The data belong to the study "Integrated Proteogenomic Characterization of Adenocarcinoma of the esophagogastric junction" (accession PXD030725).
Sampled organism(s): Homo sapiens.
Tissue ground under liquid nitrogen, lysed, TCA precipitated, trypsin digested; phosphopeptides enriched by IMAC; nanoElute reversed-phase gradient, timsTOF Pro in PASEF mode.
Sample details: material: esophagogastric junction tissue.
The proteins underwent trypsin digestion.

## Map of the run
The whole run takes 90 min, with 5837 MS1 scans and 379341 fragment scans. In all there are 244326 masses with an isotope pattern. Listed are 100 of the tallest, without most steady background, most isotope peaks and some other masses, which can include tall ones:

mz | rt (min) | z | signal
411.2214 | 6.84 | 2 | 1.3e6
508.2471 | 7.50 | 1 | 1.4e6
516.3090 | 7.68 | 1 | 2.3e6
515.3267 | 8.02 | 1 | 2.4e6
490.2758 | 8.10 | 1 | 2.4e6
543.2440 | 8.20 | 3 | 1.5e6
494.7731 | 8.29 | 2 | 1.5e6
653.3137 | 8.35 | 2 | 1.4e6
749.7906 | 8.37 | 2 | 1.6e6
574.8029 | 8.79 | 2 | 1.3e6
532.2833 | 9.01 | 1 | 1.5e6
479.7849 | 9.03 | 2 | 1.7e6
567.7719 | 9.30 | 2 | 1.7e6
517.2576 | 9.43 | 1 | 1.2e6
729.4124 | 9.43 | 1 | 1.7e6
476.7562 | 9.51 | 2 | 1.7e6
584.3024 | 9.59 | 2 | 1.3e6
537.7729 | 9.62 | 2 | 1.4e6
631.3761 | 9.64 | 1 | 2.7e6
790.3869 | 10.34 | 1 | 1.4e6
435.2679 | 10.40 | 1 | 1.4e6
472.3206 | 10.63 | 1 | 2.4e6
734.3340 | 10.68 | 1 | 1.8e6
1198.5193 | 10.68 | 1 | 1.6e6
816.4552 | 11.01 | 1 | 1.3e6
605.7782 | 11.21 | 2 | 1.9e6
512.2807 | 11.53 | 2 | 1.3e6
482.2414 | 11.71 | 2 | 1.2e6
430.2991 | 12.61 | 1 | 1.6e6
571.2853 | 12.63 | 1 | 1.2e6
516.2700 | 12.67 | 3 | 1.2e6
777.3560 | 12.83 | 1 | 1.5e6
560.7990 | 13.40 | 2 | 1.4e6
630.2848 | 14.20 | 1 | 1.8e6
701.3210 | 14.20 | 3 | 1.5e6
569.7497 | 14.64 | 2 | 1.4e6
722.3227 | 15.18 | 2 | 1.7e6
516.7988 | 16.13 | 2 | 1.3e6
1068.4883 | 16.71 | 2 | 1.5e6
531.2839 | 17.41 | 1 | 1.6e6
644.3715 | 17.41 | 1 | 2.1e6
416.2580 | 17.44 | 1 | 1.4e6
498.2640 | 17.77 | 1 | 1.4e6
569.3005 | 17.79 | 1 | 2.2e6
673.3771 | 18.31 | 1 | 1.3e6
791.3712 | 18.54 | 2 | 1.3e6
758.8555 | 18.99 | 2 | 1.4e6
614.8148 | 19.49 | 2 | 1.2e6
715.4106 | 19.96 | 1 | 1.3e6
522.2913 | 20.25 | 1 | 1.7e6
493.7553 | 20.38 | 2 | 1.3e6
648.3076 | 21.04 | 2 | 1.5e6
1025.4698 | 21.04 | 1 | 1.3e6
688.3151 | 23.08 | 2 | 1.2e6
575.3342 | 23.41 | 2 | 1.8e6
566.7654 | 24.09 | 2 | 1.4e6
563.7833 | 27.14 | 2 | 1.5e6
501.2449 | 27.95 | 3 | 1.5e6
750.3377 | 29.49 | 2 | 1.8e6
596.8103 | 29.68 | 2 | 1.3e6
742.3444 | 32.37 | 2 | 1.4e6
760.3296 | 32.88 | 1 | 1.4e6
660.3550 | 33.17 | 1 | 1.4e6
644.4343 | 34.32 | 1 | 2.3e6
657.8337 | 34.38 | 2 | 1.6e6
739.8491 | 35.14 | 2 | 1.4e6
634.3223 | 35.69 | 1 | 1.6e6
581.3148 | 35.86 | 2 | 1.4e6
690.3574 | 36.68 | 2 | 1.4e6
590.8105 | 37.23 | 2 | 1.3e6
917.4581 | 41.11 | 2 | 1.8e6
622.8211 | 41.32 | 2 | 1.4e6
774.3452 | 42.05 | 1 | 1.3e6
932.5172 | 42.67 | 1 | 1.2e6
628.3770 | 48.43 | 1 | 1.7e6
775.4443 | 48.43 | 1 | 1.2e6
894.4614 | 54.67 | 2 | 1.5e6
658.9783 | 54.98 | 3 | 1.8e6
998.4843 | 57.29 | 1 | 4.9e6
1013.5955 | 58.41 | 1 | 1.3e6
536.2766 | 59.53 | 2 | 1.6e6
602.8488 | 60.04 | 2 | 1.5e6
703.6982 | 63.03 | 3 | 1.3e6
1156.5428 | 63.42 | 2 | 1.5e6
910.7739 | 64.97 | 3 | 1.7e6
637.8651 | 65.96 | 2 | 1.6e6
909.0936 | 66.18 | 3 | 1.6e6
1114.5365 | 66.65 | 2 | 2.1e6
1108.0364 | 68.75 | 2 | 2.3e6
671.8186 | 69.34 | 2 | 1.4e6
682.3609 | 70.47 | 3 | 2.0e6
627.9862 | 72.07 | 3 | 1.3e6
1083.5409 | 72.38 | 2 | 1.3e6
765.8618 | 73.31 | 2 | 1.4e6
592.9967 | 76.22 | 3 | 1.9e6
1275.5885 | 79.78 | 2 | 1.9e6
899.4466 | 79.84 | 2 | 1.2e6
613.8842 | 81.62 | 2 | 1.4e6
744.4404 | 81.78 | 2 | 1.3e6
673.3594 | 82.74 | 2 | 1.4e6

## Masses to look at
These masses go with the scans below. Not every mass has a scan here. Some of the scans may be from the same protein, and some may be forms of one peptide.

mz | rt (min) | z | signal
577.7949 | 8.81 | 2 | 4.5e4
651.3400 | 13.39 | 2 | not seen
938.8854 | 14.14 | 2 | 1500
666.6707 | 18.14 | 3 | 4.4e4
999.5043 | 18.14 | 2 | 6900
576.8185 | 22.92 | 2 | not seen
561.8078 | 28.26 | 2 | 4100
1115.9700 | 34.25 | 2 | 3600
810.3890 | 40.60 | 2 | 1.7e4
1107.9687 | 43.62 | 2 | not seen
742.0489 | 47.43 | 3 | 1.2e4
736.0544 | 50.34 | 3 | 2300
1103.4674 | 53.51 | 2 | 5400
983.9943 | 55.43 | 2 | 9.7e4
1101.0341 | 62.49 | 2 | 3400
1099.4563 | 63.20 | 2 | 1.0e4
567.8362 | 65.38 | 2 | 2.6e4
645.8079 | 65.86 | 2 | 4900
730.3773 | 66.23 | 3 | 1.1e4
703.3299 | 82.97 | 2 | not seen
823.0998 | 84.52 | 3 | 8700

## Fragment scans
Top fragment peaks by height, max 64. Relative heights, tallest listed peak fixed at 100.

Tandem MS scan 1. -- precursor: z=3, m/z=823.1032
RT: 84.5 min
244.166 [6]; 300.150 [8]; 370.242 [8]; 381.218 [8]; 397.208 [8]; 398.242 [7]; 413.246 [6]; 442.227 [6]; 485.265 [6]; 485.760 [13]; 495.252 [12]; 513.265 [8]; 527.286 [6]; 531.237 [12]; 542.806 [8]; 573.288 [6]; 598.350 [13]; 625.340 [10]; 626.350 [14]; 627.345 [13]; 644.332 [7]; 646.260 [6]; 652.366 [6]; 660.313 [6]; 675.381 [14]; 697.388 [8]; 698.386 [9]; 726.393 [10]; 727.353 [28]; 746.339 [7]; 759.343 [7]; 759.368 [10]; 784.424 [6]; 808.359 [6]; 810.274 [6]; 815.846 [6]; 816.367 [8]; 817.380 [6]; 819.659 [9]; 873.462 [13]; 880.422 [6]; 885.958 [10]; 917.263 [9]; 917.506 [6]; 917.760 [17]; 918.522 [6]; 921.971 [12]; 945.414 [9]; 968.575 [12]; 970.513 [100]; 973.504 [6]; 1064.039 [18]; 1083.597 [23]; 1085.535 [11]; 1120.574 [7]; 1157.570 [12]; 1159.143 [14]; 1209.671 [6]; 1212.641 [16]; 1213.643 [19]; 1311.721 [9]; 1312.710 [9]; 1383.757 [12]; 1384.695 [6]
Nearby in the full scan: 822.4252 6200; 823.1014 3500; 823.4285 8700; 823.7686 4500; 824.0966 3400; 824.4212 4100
Explained peaks: 970.51 is y8+, 727.35 is internal PFTLMH, 1083.60 is y9+, 1213.64 is y10+ iso1, 1064.04 is y20++, 1212.64 is y10+, 626.35 is b7+, 598.35 is a7+, 485.76 is y8++, 873.46 is y7+, 495.25 is b6-H2O+, 1085.54 is b12+, 885.96 is y16++, 625.34 is y5+, 726.39 is y6+, 1311.72 is y11+, 513.27 is b6+, 697.39 is b8+, 370.24 is a5+, 381.22 is y3+, 398.24 is b5+, 1120.57 is y21++, 244.17 is y2+, 784.42 is b9+, 1384.70 is b15+
Rank 1: GGLLGDLASSDVAVELPFTLMHPK [99%]

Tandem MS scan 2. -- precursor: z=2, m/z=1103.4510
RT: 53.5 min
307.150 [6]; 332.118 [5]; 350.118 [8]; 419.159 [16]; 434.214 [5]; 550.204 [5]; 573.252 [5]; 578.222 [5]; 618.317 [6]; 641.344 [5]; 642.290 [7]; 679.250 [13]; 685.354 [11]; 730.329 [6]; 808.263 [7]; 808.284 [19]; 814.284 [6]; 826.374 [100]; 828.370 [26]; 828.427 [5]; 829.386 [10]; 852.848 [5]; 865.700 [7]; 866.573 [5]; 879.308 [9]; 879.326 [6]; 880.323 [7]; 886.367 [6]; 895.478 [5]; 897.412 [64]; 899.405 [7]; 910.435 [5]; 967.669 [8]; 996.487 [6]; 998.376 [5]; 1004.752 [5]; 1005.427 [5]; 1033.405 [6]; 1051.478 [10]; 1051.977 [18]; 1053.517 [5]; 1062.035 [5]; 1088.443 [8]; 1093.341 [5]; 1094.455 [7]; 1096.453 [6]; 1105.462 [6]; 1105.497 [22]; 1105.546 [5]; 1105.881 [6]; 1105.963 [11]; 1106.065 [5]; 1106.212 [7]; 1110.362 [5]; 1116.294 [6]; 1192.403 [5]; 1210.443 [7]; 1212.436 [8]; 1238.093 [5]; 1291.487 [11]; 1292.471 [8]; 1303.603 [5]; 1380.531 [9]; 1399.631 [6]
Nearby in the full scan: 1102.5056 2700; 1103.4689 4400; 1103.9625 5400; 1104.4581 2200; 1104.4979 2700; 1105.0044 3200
Explained peaks: 826.37 is y7+, 897.41 is y8+, 808.28 is b7+, 419.16 is b4+, 679.25 is b6+, 1291.49 is b12-H2O+, 1380.53 is b13+, 642.29 is y5+, 1094.46 is parent-H2O++, 1210.44 is b11+, 879.33 is b8+, 996.49 is y9+, 550.20 is b5+, 1192.40 is b11-H2O+
Rank 1: C[Trioxidation]PVAMEEADDTVAPSSTFC[Carbamidomethyl]K [35%]

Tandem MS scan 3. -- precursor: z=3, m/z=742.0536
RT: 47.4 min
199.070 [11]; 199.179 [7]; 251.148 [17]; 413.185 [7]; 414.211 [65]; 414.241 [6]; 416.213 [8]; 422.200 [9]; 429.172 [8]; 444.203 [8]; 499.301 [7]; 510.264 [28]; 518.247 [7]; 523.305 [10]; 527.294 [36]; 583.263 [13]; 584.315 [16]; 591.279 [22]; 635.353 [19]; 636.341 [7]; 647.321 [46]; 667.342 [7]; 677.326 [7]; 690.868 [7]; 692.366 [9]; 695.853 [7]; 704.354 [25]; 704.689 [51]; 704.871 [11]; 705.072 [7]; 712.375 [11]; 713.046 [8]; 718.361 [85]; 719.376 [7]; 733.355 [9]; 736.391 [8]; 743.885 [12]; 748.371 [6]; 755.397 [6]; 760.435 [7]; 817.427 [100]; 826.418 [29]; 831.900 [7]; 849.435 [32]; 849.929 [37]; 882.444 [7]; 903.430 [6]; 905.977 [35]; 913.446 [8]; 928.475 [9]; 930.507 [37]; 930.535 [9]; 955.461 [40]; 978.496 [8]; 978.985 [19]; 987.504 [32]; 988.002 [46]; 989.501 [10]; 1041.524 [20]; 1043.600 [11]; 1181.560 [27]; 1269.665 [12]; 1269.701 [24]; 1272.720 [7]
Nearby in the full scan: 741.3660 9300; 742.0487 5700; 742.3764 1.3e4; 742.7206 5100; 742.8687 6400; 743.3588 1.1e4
Explained peaks: 817.43 is y7+, 718.36 is y6+, 414.21 is b3+, 647.32 is y5+, 988.00 is y17++ iso1, 955.46 is b8+, 930.51 is y8+, 849.93 is y15++ iso1, 527.29 is b4+, 905.98 is y16++, 987.50 is y17++, 849.44 is y15++, 826.42 is b7+, 510.26 is y4+, 1181.56 is b10+, 704.35 is b12++, 1269.70 is y11+, 591.28 is b10++, 978.99 is y17-NH3++, 635.35 is y11++, 251.15 is b2+, 584.32 is b5+, 1043.60 is y9+, 712.38 is b6+, 422.20 is y3-NH3+, 429.17 is internal GQNE, 978.50 is y17-H2O++, 736.39 is parent-NH3+++, 518.25 is b9-NH3++, 695.85 is b12-NH3++, 690.87 is y12-H2O++, 499.30 is a4+, 748.37 is y13-NH3++
Rank 1: IHYIGQNEPELLVAHAYTR [99%]

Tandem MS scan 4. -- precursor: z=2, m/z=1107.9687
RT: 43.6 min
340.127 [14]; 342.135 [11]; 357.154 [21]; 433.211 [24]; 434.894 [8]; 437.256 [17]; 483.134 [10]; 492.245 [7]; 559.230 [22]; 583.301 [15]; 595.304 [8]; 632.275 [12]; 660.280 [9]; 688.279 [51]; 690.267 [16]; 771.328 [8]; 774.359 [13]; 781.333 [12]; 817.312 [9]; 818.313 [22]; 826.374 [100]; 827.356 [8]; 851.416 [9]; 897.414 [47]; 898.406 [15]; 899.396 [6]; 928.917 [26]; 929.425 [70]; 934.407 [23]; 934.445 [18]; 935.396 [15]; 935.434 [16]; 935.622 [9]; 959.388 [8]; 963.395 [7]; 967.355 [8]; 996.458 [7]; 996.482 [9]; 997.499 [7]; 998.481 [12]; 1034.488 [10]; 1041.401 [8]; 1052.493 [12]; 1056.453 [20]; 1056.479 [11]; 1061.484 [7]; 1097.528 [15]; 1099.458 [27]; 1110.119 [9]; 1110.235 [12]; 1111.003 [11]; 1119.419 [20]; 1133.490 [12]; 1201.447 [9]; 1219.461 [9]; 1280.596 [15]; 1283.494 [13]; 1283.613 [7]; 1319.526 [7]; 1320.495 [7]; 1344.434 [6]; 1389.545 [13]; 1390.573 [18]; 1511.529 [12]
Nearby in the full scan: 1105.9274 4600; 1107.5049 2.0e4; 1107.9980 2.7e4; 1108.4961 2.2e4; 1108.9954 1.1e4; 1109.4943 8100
Explained peaks: 826.37 is y7+, 688.28 is b6+, 897.41 is y8+, 1099.46 is parent-NH3++, 559.23 is b5+, 357.15 is b3+, 1097.53 is y10+, 1389.55 is b13+, 996.48 is y9+, 817.31 is b7+, 1201.45 is b11-H2O+, 660.28 is a6+, 1219.46 is b11+
Rank 1: C[Carbamidomethyl]PVAMEEADDTVAPSSTFC[Carbamidomethyl]K [90%]

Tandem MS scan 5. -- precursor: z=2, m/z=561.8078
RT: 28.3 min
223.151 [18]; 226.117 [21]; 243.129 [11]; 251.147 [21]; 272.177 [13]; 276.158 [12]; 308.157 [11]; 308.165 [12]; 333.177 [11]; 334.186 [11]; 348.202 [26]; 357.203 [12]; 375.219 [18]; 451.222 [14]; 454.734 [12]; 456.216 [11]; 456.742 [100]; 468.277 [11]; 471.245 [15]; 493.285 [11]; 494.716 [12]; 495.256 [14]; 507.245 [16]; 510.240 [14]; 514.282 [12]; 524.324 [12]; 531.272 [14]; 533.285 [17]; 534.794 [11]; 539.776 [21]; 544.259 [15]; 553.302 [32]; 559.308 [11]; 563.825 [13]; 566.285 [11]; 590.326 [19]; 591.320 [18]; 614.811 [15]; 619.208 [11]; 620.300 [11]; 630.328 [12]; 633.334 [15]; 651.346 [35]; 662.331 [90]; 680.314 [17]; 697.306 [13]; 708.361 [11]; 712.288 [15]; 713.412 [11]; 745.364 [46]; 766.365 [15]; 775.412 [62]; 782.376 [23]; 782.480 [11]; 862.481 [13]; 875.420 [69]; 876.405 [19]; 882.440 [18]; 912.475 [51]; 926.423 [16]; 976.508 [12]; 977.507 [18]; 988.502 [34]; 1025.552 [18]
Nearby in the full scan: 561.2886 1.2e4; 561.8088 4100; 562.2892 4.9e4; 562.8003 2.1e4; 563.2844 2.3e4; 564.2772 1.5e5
Explained peaks: 456.74 is y8++, 662.33 is y6+, 775.41 is y7+, 912.48 is y8+, 553.30 is parent-NH3++, 348.20 is b3+, 590.33 is b5+, 1025.55 is y9+, 375.22 is y3+, 533.29 is y5+, 976.51 is b9+
Rank 1: PLHLEASLDK [99%]

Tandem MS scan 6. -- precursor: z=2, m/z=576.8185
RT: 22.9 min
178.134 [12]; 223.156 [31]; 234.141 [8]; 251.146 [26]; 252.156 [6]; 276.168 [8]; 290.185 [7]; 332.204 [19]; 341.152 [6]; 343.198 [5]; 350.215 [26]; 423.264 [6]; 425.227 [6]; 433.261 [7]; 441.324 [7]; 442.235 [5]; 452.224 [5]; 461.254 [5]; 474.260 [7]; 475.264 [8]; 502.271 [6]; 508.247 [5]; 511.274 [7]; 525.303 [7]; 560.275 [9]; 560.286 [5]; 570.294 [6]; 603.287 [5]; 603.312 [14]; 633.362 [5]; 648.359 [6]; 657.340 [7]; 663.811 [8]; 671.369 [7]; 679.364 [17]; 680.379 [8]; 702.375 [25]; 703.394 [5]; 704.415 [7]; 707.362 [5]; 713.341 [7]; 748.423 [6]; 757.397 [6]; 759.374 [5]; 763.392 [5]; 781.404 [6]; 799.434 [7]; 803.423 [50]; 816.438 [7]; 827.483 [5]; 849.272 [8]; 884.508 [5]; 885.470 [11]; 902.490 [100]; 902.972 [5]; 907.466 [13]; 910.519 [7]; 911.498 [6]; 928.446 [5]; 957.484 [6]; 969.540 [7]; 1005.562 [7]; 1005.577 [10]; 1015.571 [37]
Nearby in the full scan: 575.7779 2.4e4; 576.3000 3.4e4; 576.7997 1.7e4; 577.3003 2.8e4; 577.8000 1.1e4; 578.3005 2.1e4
Explained peaks: 902.49 is y8+, 803.42 is y7+, 1015.57 is y9+, 223.16 is a2+, 350.22 is b3+, 251.15 is b2+, 702.38 is y6+, 332.20 is b3-H2O+, 679.36 is b6+, 603.31 is y5+, 907.47 is b8+, 885.47 is y8-NH3+, 474.26 is y4+, 433.26 is b4-H2O+
Rank 1: HLVTVEVEAR [99%]

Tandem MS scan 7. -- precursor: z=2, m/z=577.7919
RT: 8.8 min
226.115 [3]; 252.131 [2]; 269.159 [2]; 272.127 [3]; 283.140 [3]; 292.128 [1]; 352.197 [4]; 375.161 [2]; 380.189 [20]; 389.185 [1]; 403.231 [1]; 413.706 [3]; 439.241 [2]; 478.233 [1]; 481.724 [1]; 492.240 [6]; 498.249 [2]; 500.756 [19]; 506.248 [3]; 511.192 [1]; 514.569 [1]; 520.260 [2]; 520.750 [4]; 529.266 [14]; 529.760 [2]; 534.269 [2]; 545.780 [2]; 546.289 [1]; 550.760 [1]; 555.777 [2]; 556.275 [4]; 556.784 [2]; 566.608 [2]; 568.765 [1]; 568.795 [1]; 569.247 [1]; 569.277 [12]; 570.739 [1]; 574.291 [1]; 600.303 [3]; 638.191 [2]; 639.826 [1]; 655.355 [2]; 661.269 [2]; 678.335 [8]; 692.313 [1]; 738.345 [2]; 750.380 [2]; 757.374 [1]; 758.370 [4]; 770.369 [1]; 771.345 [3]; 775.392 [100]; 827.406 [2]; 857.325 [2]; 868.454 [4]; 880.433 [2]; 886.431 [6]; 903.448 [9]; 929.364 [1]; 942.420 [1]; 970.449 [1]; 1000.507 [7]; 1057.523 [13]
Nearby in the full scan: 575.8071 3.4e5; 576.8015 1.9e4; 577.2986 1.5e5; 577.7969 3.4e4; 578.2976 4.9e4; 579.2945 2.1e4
Explained peaks: 775.39 is y7+, 380.19 is b4+, 500.76 is y9++, 529.27 is y10++, 1057.52 is y10+, 569.28 is parent-NH3++, 903.45 is y8+, 678.34 is y6+, 1000.51 is y9+, 492.24 is y9-NH3++, 886.43 is y8-NH3+, 352.20 is a4+, 758.37 is y7-NH3+, 520.75 is y10-NH3++, 283.14 is internal GPQ, 506.25 is y4+, 252.13 is b3+, 520.26 is y10-H2O++, 568.80 is parent-H2O++, 757.37 is y7-H2O+
Rank 1: PGPQPTAETTR [99%]

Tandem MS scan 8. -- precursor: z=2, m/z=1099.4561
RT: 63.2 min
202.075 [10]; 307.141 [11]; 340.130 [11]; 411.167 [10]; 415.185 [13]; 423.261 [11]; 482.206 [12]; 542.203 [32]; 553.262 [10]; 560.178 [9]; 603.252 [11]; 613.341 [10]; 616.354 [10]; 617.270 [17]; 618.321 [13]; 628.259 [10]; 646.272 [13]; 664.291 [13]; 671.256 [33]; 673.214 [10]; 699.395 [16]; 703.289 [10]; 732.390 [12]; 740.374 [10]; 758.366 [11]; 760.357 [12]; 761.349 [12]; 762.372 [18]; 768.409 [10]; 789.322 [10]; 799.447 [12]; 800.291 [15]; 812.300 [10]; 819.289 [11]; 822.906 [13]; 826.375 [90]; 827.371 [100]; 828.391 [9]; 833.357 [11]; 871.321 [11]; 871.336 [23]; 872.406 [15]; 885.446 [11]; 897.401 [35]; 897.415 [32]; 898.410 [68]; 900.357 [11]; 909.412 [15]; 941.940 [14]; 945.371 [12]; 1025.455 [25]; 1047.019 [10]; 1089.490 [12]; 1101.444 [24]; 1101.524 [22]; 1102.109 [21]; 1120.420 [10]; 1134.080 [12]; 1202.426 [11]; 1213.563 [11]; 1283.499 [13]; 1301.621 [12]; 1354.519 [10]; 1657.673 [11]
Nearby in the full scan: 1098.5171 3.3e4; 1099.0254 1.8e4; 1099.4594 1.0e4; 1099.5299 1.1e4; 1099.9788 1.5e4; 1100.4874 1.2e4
Relative to scan 4, the neutral mass is about 17.03 Da lighter. Shared peaks include that scan's y7+ and y8+. Moved by the same mass: that scan's b3+ to 340.13, b5+ to 542.20, b6+ to 671.26, b7+ to 800.29, b11+ to 1202.43.
Explained peaks: 826.38 is y7+, 671.26 is b6+, 897.42 is y8+, 542.20 is b5+, 871.34 is b8+, 800.29 is b7+, 664.29 is y12++, 340.13 is b3+, 307.14 is y2+, 1202.43 is b11+, 1354.52 is b13-H2O+, 411.17 is b4+
Rank 1: C[Pyro-carbamidomethyl]PVAMEEADDTVAPSSTFC[Carbamidomethyl]K [70%]

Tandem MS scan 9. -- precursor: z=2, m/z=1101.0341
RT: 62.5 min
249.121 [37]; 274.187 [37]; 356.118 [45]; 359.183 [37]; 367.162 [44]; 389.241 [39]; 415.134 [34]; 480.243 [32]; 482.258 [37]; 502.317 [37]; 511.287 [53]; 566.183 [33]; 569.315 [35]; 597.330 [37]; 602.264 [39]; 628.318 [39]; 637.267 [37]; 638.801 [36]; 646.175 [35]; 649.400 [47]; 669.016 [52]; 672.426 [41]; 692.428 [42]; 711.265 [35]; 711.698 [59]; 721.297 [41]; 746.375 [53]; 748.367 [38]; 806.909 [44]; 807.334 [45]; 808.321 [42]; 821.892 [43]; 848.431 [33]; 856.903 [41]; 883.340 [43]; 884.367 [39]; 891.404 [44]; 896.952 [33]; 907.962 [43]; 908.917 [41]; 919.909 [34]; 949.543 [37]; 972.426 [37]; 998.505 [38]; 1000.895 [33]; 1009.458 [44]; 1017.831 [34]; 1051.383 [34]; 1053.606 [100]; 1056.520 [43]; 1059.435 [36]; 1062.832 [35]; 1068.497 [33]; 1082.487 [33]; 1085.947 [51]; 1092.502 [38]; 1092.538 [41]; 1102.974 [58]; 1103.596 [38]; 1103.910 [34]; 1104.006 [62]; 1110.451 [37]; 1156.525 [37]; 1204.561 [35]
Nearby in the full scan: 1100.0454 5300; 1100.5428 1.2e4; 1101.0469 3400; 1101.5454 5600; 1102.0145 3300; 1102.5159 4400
Explained peaks: 1056.52 is y20-H2O++, 908.92 is y17++, 1092.54 is parent-NH3++, 672.43 is y6+, 389.24 is y3+, 628.32 is b6-H2O+, 502.32 is y4+
Rank 1: AISLTC[Carbamidomethyl]GDSEDPPADVAIELK [60%]

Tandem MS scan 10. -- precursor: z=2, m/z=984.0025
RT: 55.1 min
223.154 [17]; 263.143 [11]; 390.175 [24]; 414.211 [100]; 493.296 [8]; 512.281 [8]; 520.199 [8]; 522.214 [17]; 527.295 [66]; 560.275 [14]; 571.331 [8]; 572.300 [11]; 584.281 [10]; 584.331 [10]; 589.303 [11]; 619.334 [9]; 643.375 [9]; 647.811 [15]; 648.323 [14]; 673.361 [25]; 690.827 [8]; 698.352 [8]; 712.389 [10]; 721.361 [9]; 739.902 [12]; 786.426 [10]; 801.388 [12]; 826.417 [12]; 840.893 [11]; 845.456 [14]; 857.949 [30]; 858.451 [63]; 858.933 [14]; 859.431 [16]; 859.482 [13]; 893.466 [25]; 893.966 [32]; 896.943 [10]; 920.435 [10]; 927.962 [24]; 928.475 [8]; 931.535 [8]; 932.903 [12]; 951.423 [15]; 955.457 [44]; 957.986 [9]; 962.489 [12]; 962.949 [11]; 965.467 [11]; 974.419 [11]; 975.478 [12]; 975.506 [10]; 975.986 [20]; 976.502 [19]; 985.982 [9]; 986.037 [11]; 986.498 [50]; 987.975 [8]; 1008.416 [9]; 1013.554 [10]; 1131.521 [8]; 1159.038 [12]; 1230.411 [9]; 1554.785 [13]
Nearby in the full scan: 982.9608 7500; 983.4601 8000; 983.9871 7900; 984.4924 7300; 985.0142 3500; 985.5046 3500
Against scan 3, this peptide measures about 257.15 Da lighter. Shared peaks include scan 3's b3+, b4+, b6+, b7+ and b8+. Moved by the same mass, divided by the ion's charge: that scan's y5+ to 390.18 (y3+ here), y7+ to 560.28 (y5+ here), y8+ to 673.36 (y6+ here), y17++ to 858.93 (y15++ here).
Explained peaks: 414.21 is b3+, 527.30 is b4+, 955.46 is b8+, 893.97 is b16++ iso1, 857.95 is b15++, 893.47 is b16++, 673.36 is y6+, 390.18 is y3+, 975.99 is parent-NH3++ iso1, 223.15 is a2+, 859.43 is y15++ iso1, 560.28 is y5+, 858.93 is y15++, 826.42 is b7+, 975.48 is parent-NH3++, 712.39 is b6+
Rank 1: IHYIGQNEPELLVAHAY [99%]

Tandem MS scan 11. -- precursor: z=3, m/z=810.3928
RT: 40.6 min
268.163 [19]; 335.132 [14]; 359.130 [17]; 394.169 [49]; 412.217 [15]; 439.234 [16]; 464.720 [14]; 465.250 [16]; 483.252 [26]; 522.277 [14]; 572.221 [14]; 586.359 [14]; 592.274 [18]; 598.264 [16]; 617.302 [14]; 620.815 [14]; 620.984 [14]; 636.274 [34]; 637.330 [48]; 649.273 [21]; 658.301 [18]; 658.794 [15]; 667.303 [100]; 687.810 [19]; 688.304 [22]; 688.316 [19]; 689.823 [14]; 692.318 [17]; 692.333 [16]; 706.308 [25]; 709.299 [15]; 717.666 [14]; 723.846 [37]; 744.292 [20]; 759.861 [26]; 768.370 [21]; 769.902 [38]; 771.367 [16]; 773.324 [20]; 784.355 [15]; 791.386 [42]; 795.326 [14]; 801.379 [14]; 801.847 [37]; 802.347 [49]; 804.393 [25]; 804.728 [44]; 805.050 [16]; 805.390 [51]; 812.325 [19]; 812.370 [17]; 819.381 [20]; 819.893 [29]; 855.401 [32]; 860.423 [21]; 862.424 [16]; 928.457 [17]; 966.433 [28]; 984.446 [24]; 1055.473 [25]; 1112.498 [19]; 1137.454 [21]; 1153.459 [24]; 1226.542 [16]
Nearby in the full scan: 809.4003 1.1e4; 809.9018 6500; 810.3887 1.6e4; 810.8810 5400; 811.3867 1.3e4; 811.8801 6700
Explained peaks: 804.73 is parent-NH3+++, 791.39 is y7+, 819.89 is b14++, 706.31 is b5+, 804.39 is parent-H2O+++, 688.30 is b5-H2O+, 860.42 is b15-H2O++, 692.32 is y6+, 928.46 is y8+, 862.42 is y16++, 620.82 is y11++, 464.72 is y8++
Rank 1: EIYYHGEPISVNVHVTNNTN[Deamidated]K [15%]; else EIYYHGEPISVNVHVTNN[Deamidated]TNK [15%]; else EIYYHGEPISVNVHVTN[Deamidated]NTNK [15%]
The site of the modification is ambiguous.

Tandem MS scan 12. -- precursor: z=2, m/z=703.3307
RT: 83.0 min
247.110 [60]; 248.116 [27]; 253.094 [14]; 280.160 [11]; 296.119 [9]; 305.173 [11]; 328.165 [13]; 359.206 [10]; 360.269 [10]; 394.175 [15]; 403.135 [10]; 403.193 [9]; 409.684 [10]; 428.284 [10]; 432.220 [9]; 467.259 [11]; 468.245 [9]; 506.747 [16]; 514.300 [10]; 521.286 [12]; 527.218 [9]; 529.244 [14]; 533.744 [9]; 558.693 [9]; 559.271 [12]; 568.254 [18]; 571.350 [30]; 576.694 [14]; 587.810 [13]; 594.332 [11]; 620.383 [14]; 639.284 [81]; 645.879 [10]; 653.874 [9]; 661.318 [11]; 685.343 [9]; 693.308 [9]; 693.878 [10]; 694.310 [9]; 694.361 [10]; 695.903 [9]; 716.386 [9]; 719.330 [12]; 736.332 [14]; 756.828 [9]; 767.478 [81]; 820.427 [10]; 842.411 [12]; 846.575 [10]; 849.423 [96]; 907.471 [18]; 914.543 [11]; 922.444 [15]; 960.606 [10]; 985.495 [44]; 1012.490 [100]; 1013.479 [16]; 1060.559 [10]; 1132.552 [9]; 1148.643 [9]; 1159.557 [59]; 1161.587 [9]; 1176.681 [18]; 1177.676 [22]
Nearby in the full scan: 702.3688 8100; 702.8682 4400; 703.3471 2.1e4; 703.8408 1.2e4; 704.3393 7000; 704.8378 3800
Explained peaks: 1012.49 is b9+, 849.42 is b8+, 639.28 is b6+, 247.11 is y2+, 1159.56 is b10+, 985.50 is y8+, 568.25 is b5+, 506.75 is b9++, 394.18 is y3+, 736.33 is b7+, 253.09 is b2+
Rank 1: DHPAFAPLYFPM [99%]

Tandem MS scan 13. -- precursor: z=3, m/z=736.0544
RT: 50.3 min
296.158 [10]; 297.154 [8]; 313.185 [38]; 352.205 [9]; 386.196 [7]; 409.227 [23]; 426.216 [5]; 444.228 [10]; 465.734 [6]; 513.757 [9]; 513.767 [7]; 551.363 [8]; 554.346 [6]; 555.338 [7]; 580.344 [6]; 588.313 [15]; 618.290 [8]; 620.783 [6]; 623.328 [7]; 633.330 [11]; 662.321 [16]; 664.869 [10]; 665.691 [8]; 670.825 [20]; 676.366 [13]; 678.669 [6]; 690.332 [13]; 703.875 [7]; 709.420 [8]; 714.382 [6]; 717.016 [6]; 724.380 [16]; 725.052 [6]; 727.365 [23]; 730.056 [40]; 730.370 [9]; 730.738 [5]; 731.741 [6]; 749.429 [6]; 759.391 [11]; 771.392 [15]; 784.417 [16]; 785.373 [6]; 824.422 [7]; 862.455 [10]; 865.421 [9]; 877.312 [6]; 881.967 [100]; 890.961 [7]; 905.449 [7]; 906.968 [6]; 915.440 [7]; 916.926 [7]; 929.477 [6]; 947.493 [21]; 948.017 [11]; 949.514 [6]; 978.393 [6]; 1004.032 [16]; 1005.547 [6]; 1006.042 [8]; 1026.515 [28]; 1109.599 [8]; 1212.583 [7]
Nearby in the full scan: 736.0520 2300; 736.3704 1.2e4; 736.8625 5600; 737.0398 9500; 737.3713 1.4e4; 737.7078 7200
Explained peaks: 881.97 is y17++, 730.06 is parent-H2O+++, 313.19 is b3+, 1026.52 is y10+, 727.37 is y14++, 409.23 is y3+, 947.49 is y18++, 670.83 is y13++, 1004.03 is y19++, 662.32 is y13-NH3++, 771.39 is y7+, 296.16 is b3-NH3+, 444.23 is b4+, 730.37 is parent-NH3+++, 1109.60 is b10+, 890.96 is b18-NH3++, 513.77 is y10++, 623.33 is b6-NH3+, 1212.58 is y12+, 929.48 is y9+, 426.22 is b4-H2O+
Rank 1: QALMPVILQDAPSAPGHAPHR [99%]

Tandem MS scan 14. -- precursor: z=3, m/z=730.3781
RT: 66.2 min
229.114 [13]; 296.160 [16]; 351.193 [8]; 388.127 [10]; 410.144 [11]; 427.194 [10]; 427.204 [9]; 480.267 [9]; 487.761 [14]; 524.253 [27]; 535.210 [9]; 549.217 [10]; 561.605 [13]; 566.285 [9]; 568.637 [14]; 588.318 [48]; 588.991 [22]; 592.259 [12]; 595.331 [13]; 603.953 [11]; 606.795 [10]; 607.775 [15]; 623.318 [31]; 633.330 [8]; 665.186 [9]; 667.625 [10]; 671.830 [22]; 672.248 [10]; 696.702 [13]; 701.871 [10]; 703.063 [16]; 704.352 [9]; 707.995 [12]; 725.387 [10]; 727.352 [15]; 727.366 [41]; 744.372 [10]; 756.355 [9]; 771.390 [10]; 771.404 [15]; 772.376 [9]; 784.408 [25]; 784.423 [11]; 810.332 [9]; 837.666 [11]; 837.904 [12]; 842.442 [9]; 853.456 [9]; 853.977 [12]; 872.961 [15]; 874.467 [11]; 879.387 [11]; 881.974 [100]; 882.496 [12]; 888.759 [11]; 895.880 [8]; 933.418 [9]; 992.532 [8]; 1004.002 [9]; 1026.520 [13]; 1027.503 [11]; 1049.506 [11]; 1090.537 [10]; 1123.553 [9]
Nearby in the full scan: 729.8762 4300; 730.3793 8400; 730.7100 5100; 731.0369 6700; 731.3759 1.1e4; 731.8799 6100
Compared with scan 13, the neutral mass is about 17.03 Da lighter. The peaks in common include scan 13's y7+, y10+, y14++ and y17++. Moved by the same mass: that scan's b3+ to 296.16, b4+ to 427.20.
Explained peaks: 881.97 is y17++, 727.37 is y14++, 623.32 is b6+, 524.25 is b5+, 296.16 is b3+, 872.96 is y17-H2O++, 771.40 is y7+, 595.33 is a6+, 1026.52 is y10+, 606.80 is y12++, 480.27 is y4+, 842.44 is y8+, 427.20 is b4+
Rank 1: [Gln->pyro-Glu]-QALMPVILQDAPSAPGHAPHR [99%]

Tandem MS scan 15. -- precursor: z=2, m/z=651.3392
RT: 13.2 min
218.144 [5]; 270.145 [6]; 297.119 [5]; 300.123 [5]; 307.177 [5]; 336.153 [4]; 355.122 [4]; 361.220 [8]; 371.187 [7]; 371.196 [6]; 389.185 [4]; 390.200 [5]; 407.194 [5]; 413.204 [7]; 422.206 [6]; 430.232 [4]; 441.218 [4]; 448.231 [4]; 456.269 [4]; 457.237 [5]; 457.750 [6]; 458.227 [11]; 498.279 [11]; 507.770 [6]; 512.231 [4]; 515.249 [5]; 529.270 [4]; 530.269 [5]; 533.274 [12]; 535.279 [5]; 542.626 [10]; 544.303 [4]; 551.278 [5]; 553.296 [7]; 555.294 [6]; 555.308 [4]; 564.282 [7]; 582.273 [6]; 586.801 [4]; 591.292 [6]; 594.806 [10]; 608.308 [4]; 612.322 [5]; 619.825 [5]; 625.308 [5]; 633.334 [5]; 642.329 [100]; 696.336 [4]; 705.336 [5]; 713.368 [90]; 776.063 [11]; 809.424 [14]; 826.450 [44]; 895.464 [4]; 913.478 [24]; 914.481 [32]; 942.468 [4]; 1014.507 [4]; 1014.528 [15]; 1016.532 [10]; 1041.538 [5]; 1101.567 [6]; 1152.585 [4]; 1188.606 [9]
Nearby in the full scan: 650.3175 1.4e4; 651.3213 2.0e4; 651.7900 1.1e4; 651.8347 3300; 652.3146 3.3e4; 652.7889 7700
Explained peaks: 642.33 is y6+, 713.37 is y7+, 826.45 is y8+, 913.48 is y9+, 1014.53 is y10+, 809.42 is y8-NH3+, 498.28 is y4+, 458.23 is b5-H2O+, 594.81 is y12++, 1188.61 is y12+, 361.22 is y3+, 564.28 is b12++, 270.15 is b3-H2O+, 371.20 is b4-H2O+, 555.29 is y5+, 507.77 is y10++, 1101.57 is y11+, 551.28 is y11++, 457.24 is y9++, 625.31 is y6-NH3+, 696.34 is y7-NH3+, 895.46 is y9-H2O+
Rank 1: LSSTSLASGHSVR [99%]

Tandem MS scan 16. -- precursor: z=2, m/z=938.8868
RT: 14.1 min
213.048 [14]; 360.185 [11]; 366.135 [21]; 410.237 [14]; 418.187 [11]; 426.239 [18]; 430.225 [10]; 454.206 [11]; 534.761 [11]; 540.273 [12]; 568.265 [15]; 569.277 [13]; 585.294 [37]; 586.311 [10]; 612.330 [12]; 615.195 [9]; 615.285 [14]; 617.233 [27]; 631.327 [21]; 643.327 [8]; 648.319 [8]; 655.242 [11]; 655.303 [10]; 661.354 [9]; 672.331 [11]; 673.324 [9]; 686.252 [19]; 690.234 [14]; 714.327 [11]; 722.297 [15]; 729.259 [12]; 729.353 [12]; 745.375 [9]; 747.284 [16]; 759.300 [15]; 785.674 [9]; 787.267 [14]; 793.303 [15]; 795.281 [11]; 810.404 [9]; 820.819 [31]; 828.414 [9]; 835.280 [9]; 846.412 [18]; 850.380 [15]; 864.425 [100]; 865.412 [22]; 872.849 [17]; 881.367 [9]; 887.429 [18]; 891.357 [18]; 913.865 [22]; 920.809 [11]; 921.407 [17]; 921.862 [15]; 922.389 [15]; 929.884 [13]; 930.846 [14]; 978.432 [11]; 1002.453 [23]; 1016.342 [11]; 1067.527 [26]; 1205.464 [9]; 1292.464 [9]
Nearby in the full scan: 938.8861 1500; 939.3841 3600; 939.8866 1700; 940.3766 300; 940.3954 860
Explained peaks: 585.29 is y5+, 617.23 is b5+, 1002.45 is y10+, 686.25 is b13-H2O++, 887.43 is y9+, 872.85 is b16++, 759.30 is b14++, 568.27 is y5-NH3+, 213.05 is b2-H2O+, 929.88 is parent-H2O++, 729.26 is b6-NH3+, 729.35 is y7+, 672.33 is y6+, 360.19 is y3+, 655.30 is y6-NH3+, 881.37 is y16++, 1205.46 is b11+, 1292.46 is b12+
Rank 1: DDKEEEEDGTGSPQLNN [99%]

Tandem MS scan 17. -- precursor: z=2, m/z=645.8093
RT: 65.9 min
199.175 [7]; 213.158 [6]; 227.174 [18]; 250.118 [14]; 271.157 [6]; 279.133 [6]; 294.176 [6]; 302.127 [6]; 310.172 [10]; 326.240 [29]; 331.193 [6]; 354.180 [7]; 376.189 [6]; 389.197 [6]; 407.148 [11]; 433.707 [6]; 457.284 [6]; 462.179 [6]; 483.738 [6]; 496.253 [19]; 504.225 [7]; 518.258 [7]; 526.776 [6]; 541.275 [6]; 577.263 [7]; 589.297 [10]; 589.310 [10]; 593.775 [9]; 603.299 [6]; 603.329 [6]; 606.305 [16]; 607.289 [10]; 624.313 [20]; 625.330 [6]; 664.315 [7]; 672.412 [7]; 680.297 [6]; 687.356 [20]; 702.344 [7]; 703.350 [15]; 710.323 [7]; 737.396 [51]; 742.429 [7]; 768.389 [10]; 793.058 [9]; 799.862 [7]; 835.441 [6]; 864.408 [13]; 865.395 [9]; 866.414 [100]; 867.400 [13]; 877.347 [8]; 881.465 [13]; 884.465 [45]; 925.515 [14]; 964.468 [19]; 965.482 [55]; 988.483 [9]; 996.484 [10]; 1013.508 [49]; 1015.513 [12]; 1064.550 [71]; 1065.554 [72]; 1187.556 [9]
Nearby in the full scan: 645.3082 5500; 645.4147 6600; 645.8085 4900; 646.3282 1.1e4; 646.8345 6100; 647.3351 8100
Explained peaks: 737.40 is y5+, 1013.51 is y7+, 884.47 is y6+, 624.31 is y4+, 496.25 is y3+, 606.31 is y4-H2O+, 250.12 is a2+, 310.17 is y2+, 996.48 is y7-NH3+, 607.29 is y4-NH3+, 518.26 is internal EFLQ
Rank 1: NYEFLQWYK [99%]

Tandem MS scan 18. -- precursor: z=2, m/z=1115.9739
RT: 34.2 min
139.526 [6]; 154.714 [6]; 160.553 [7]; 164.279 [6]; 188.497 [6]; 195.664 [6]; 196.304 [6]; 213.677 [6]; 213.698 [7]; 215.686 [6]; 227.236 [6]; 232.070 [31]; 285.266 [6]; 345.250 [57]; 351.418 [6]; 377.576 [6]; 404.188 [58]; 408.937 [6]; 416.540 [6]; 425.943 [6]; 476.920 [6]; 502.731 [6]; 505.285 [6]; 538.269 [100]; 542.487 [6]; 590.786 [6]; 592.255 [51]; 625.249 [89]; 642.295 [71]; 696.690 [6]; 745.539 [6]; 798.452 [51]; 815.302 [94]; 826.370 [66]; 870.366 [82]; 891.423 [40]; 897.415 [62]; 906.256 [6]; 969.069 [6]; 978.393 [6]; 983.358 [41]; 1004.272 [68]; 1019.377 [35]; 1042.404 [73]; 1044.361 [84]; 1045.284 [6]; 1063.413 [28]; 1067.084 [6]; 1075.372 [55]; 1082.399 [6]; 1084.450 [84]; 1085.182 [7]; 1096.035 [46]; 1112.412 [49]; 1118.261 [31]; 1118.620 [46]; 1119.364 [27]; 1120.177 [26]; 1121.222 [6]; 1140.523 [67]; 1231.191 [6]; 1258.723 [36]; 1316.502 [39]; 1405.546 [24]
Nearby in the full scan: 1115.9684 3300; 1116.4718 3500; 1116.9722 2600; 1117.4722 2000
Compared with scan 4, the neutral mass is about 16.01 Da heavier. Recurring here: that scan's y7+ and y8+. Moved by the same mass: scan 4's b13+ to 1405.55.
Explained peaks: 815.30 is b7-H2O+, 642.30 is y5+, 826.37 is y7+, 897.42 is y8+, 1316.50 is b12-H2O+, 1019.38 is b9+, 1405.55 is b13+
Rank 1: C[Carbamidomethyl]PVAM[Oxidation]EEADDTVAPSSTFC[Carbamidomethyl]K [60%]

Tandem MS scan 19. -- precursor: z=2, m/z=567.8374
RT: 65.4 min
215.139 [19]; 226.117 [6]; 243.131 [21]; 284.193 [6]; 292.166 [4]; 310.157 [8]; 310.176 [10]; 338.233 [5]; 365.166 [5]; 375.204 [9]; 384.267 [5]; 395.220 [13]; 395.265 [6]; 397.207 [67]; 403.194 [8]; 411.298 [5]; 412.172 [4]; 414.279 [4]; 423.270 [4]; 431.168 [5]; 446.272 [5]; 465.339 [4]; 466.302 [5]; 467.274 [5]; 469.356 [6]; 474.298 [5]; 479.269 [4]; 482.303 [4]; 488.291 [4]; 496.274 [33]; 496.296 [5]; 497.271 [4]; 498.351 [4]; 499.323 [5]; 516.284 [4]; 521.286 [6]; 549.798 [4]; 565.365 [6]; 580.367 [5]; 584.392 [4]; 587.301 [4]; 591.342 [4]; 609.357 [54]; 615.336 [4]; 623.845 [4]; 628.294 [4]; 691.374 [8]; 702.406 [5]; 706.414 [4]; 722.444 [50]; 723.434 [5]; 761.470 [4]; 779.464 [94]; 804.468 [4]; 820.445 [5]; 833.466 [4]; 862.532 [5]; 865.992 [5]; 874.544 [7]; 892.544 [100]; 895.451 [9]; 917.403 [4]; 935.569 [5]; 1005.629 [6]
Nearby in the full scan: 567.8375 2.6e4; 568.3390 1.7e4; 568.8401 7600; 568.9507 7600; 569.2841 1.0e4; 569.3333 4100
Explained peaks: 892.54 is y8+, 779.46 is y7+, 397.21 is y3+, 609.36 is y5+, 722.44 is y6+, 496.27 is y4+, 243.13 is b2+, 215.14 is a2+, 310.18 is y2+, 874.54 is y8-H2O+, 1005.63 is y9+, 284.19 is internal ILG, 292.17 is y2-H2O+, 591.34 is y5-H2O+
Rank 1: EILGIIVSYK [80%]; else ELLGILVSYK [15%]
The I/L forms fit the peaks equally well.

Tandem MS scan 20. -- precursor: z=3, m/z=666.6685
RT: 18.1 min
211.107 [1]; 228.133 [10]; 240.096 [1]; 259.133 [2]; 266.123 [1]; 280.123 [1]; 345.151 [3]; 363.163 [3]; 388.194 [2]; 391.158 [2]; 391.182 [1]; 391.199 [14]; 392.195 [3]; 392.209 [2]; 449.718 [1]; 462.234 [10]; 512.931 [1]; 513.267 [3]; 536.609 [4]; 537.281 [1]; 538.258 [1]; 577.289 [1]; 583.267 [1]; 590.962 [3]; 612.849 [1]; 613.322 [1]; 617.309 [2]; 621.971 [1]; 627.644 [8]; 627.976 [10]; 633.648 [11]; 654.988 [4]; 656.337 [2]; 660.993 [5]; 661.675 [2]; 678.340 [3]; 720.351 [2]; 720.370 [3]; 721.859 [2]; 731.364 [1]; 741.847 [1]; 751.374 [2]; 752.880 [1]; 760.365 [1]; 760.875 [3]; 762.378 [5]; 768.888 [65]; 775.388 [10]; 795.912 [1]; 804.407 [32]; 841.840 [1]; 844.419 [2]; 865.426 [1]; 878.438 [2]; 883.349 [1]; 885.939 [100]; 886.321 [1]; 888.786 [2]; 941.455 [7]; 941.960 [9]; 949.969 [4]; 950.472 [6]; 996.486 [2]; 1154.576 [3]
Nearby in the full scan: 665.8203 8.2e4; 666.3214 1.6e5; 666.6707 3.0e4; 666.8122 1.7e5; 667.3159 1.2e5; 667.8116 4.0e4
Explained peaks: 885.94 is y16++, 768.89 is y14++, 804.41 is y15++, 391.20 is b3+, 633.65 is y17+++, 228.13 is b2+, 775.39 is y7+, 462.23 is b4+, 941.96 is y17-NH3++ iso1, 941.46 is y17-NH3++, 950.47 is y17++ iso1, 660.99 is parent-NH3+++, 949.97 is y17++, 536.61 is y15+++, 1154.58 is y11+, 720.37 is y13++, 590.96 is y16+++, 678.34 is y6+, 363.16 is internal QYA, 388.19 is y7++, 844.42 is b7+, 577.29 is y5+, 211.11 is b2-NH3+, 760.37 is y14-NH3++
Rank 1: VQYAPERPGPQPTAETTR [99%]

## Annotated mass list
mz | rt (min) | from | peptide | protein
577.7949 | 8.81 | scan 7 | PGPQPTAETTR | ARRB1
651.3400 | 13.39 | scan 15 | LSSTSLASGHSVR | PRKD2
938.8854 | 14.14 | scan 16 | DDKEEEEDGTGSPQLNN | ARRB1
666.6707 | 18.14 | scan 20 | VQYAPERPGPQPTAETTR | ARRB1
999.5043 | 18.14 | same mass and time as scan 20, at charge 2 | VQYAPERPGPQPTAETTR | ARRB1
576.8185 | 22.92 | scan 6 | HLVTVEVEAR | GFM2
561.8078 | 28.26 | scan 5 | PLHLEASLDK | ARRB1
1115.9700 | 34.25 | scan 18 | C[Carbamidomethyl]PVAM[Oxidation]EEADDTVAPSSTFC[Carbamidomethyl]K (uncertain) | ARRB1, if the peptide is right
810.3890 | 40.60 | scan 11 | EIYYHGEPISVNVHVTNNTN[Deamidated]K (only a guess) | ARRB1, if the peptide is right
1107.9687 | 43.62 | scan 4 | C[Carbamidomethyl]PVAMEEADDTVAPSSTFC[Carbamidomethyl]K | ARRB1
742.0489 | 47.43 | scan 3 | IHYIGQNEPELLVAHAYTR | HMOX2
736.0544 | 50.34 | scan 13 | QALMPVILQDAPSAPGHAPHR | PRKD2
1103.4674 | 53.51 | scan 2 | C[Trioxidation]PVAMEEADDTVAPSSTFC[Carbamidomethyl]K (only a guess) | ARRB1, if the peptide is right
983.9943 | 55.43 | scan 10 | IHYIGQNEPELLVAHAY | HMOX2
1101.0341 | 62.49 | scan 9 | AISLTC[Carbamidomethyl]GDSEDPPADVAIELK (uncertain) | LGALSL, if the peptide is right
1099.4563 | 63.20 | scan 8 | C[Pyro-carbamidomethyl]PVAMEEADDTVAPSSTFC[Carbamidomethyl]K (uncertain) | ARRB1, if the peptide is right
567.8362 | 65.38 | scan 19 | EILGIIVSYK (I or L uncertain) | ARRB1 (or a close relative)
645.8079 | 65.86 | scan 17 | NYEFLQWYK | GFM2
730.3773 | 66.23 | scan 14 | [Gln->pyro-Glu]-QALMPVILQDAPSAPGHAPHR | PRKD2
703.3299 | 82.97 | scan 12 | DHPAFAPLYFPM | HMOX2
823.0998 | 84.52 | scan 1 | GGLLGDLASSDVAVELPFTLMHPK | ARRB1

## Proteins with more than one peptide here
- Scans 1, 4, 5, 7, 16, 19 and 20: 7 peptides of Beta-arrestin-1 (ARRB1, P49407). These scans cover residues 171-188, 196-205, 251-270, 313-322, 332-355 and 401-417 of its 418 residues. 1 of the peptides could also come from a close relative. Scans 2, 8, 11 and 18 may belong here too.
- Scans 3, 10 and 12: 3 peptides of Heme oxygenase 2 (HMOX2, P30519). These scans cover residues 90-101 and 138-156 of its 316 residues.
- Scans 6 and 17: 2 peptides of Ribosome-releasing factor 2, mitochondrial (GFM2, Q969S9). These scans cover residues 356-364 and 587-596 of its 779 residues.
- Scans 13, 14 and 15: 2 peptides of Serine/threonine-protein kinase D2 (PRKD2, Q9BZL6). These scans cover residues 196-208 and 506-526 of its 878 residues.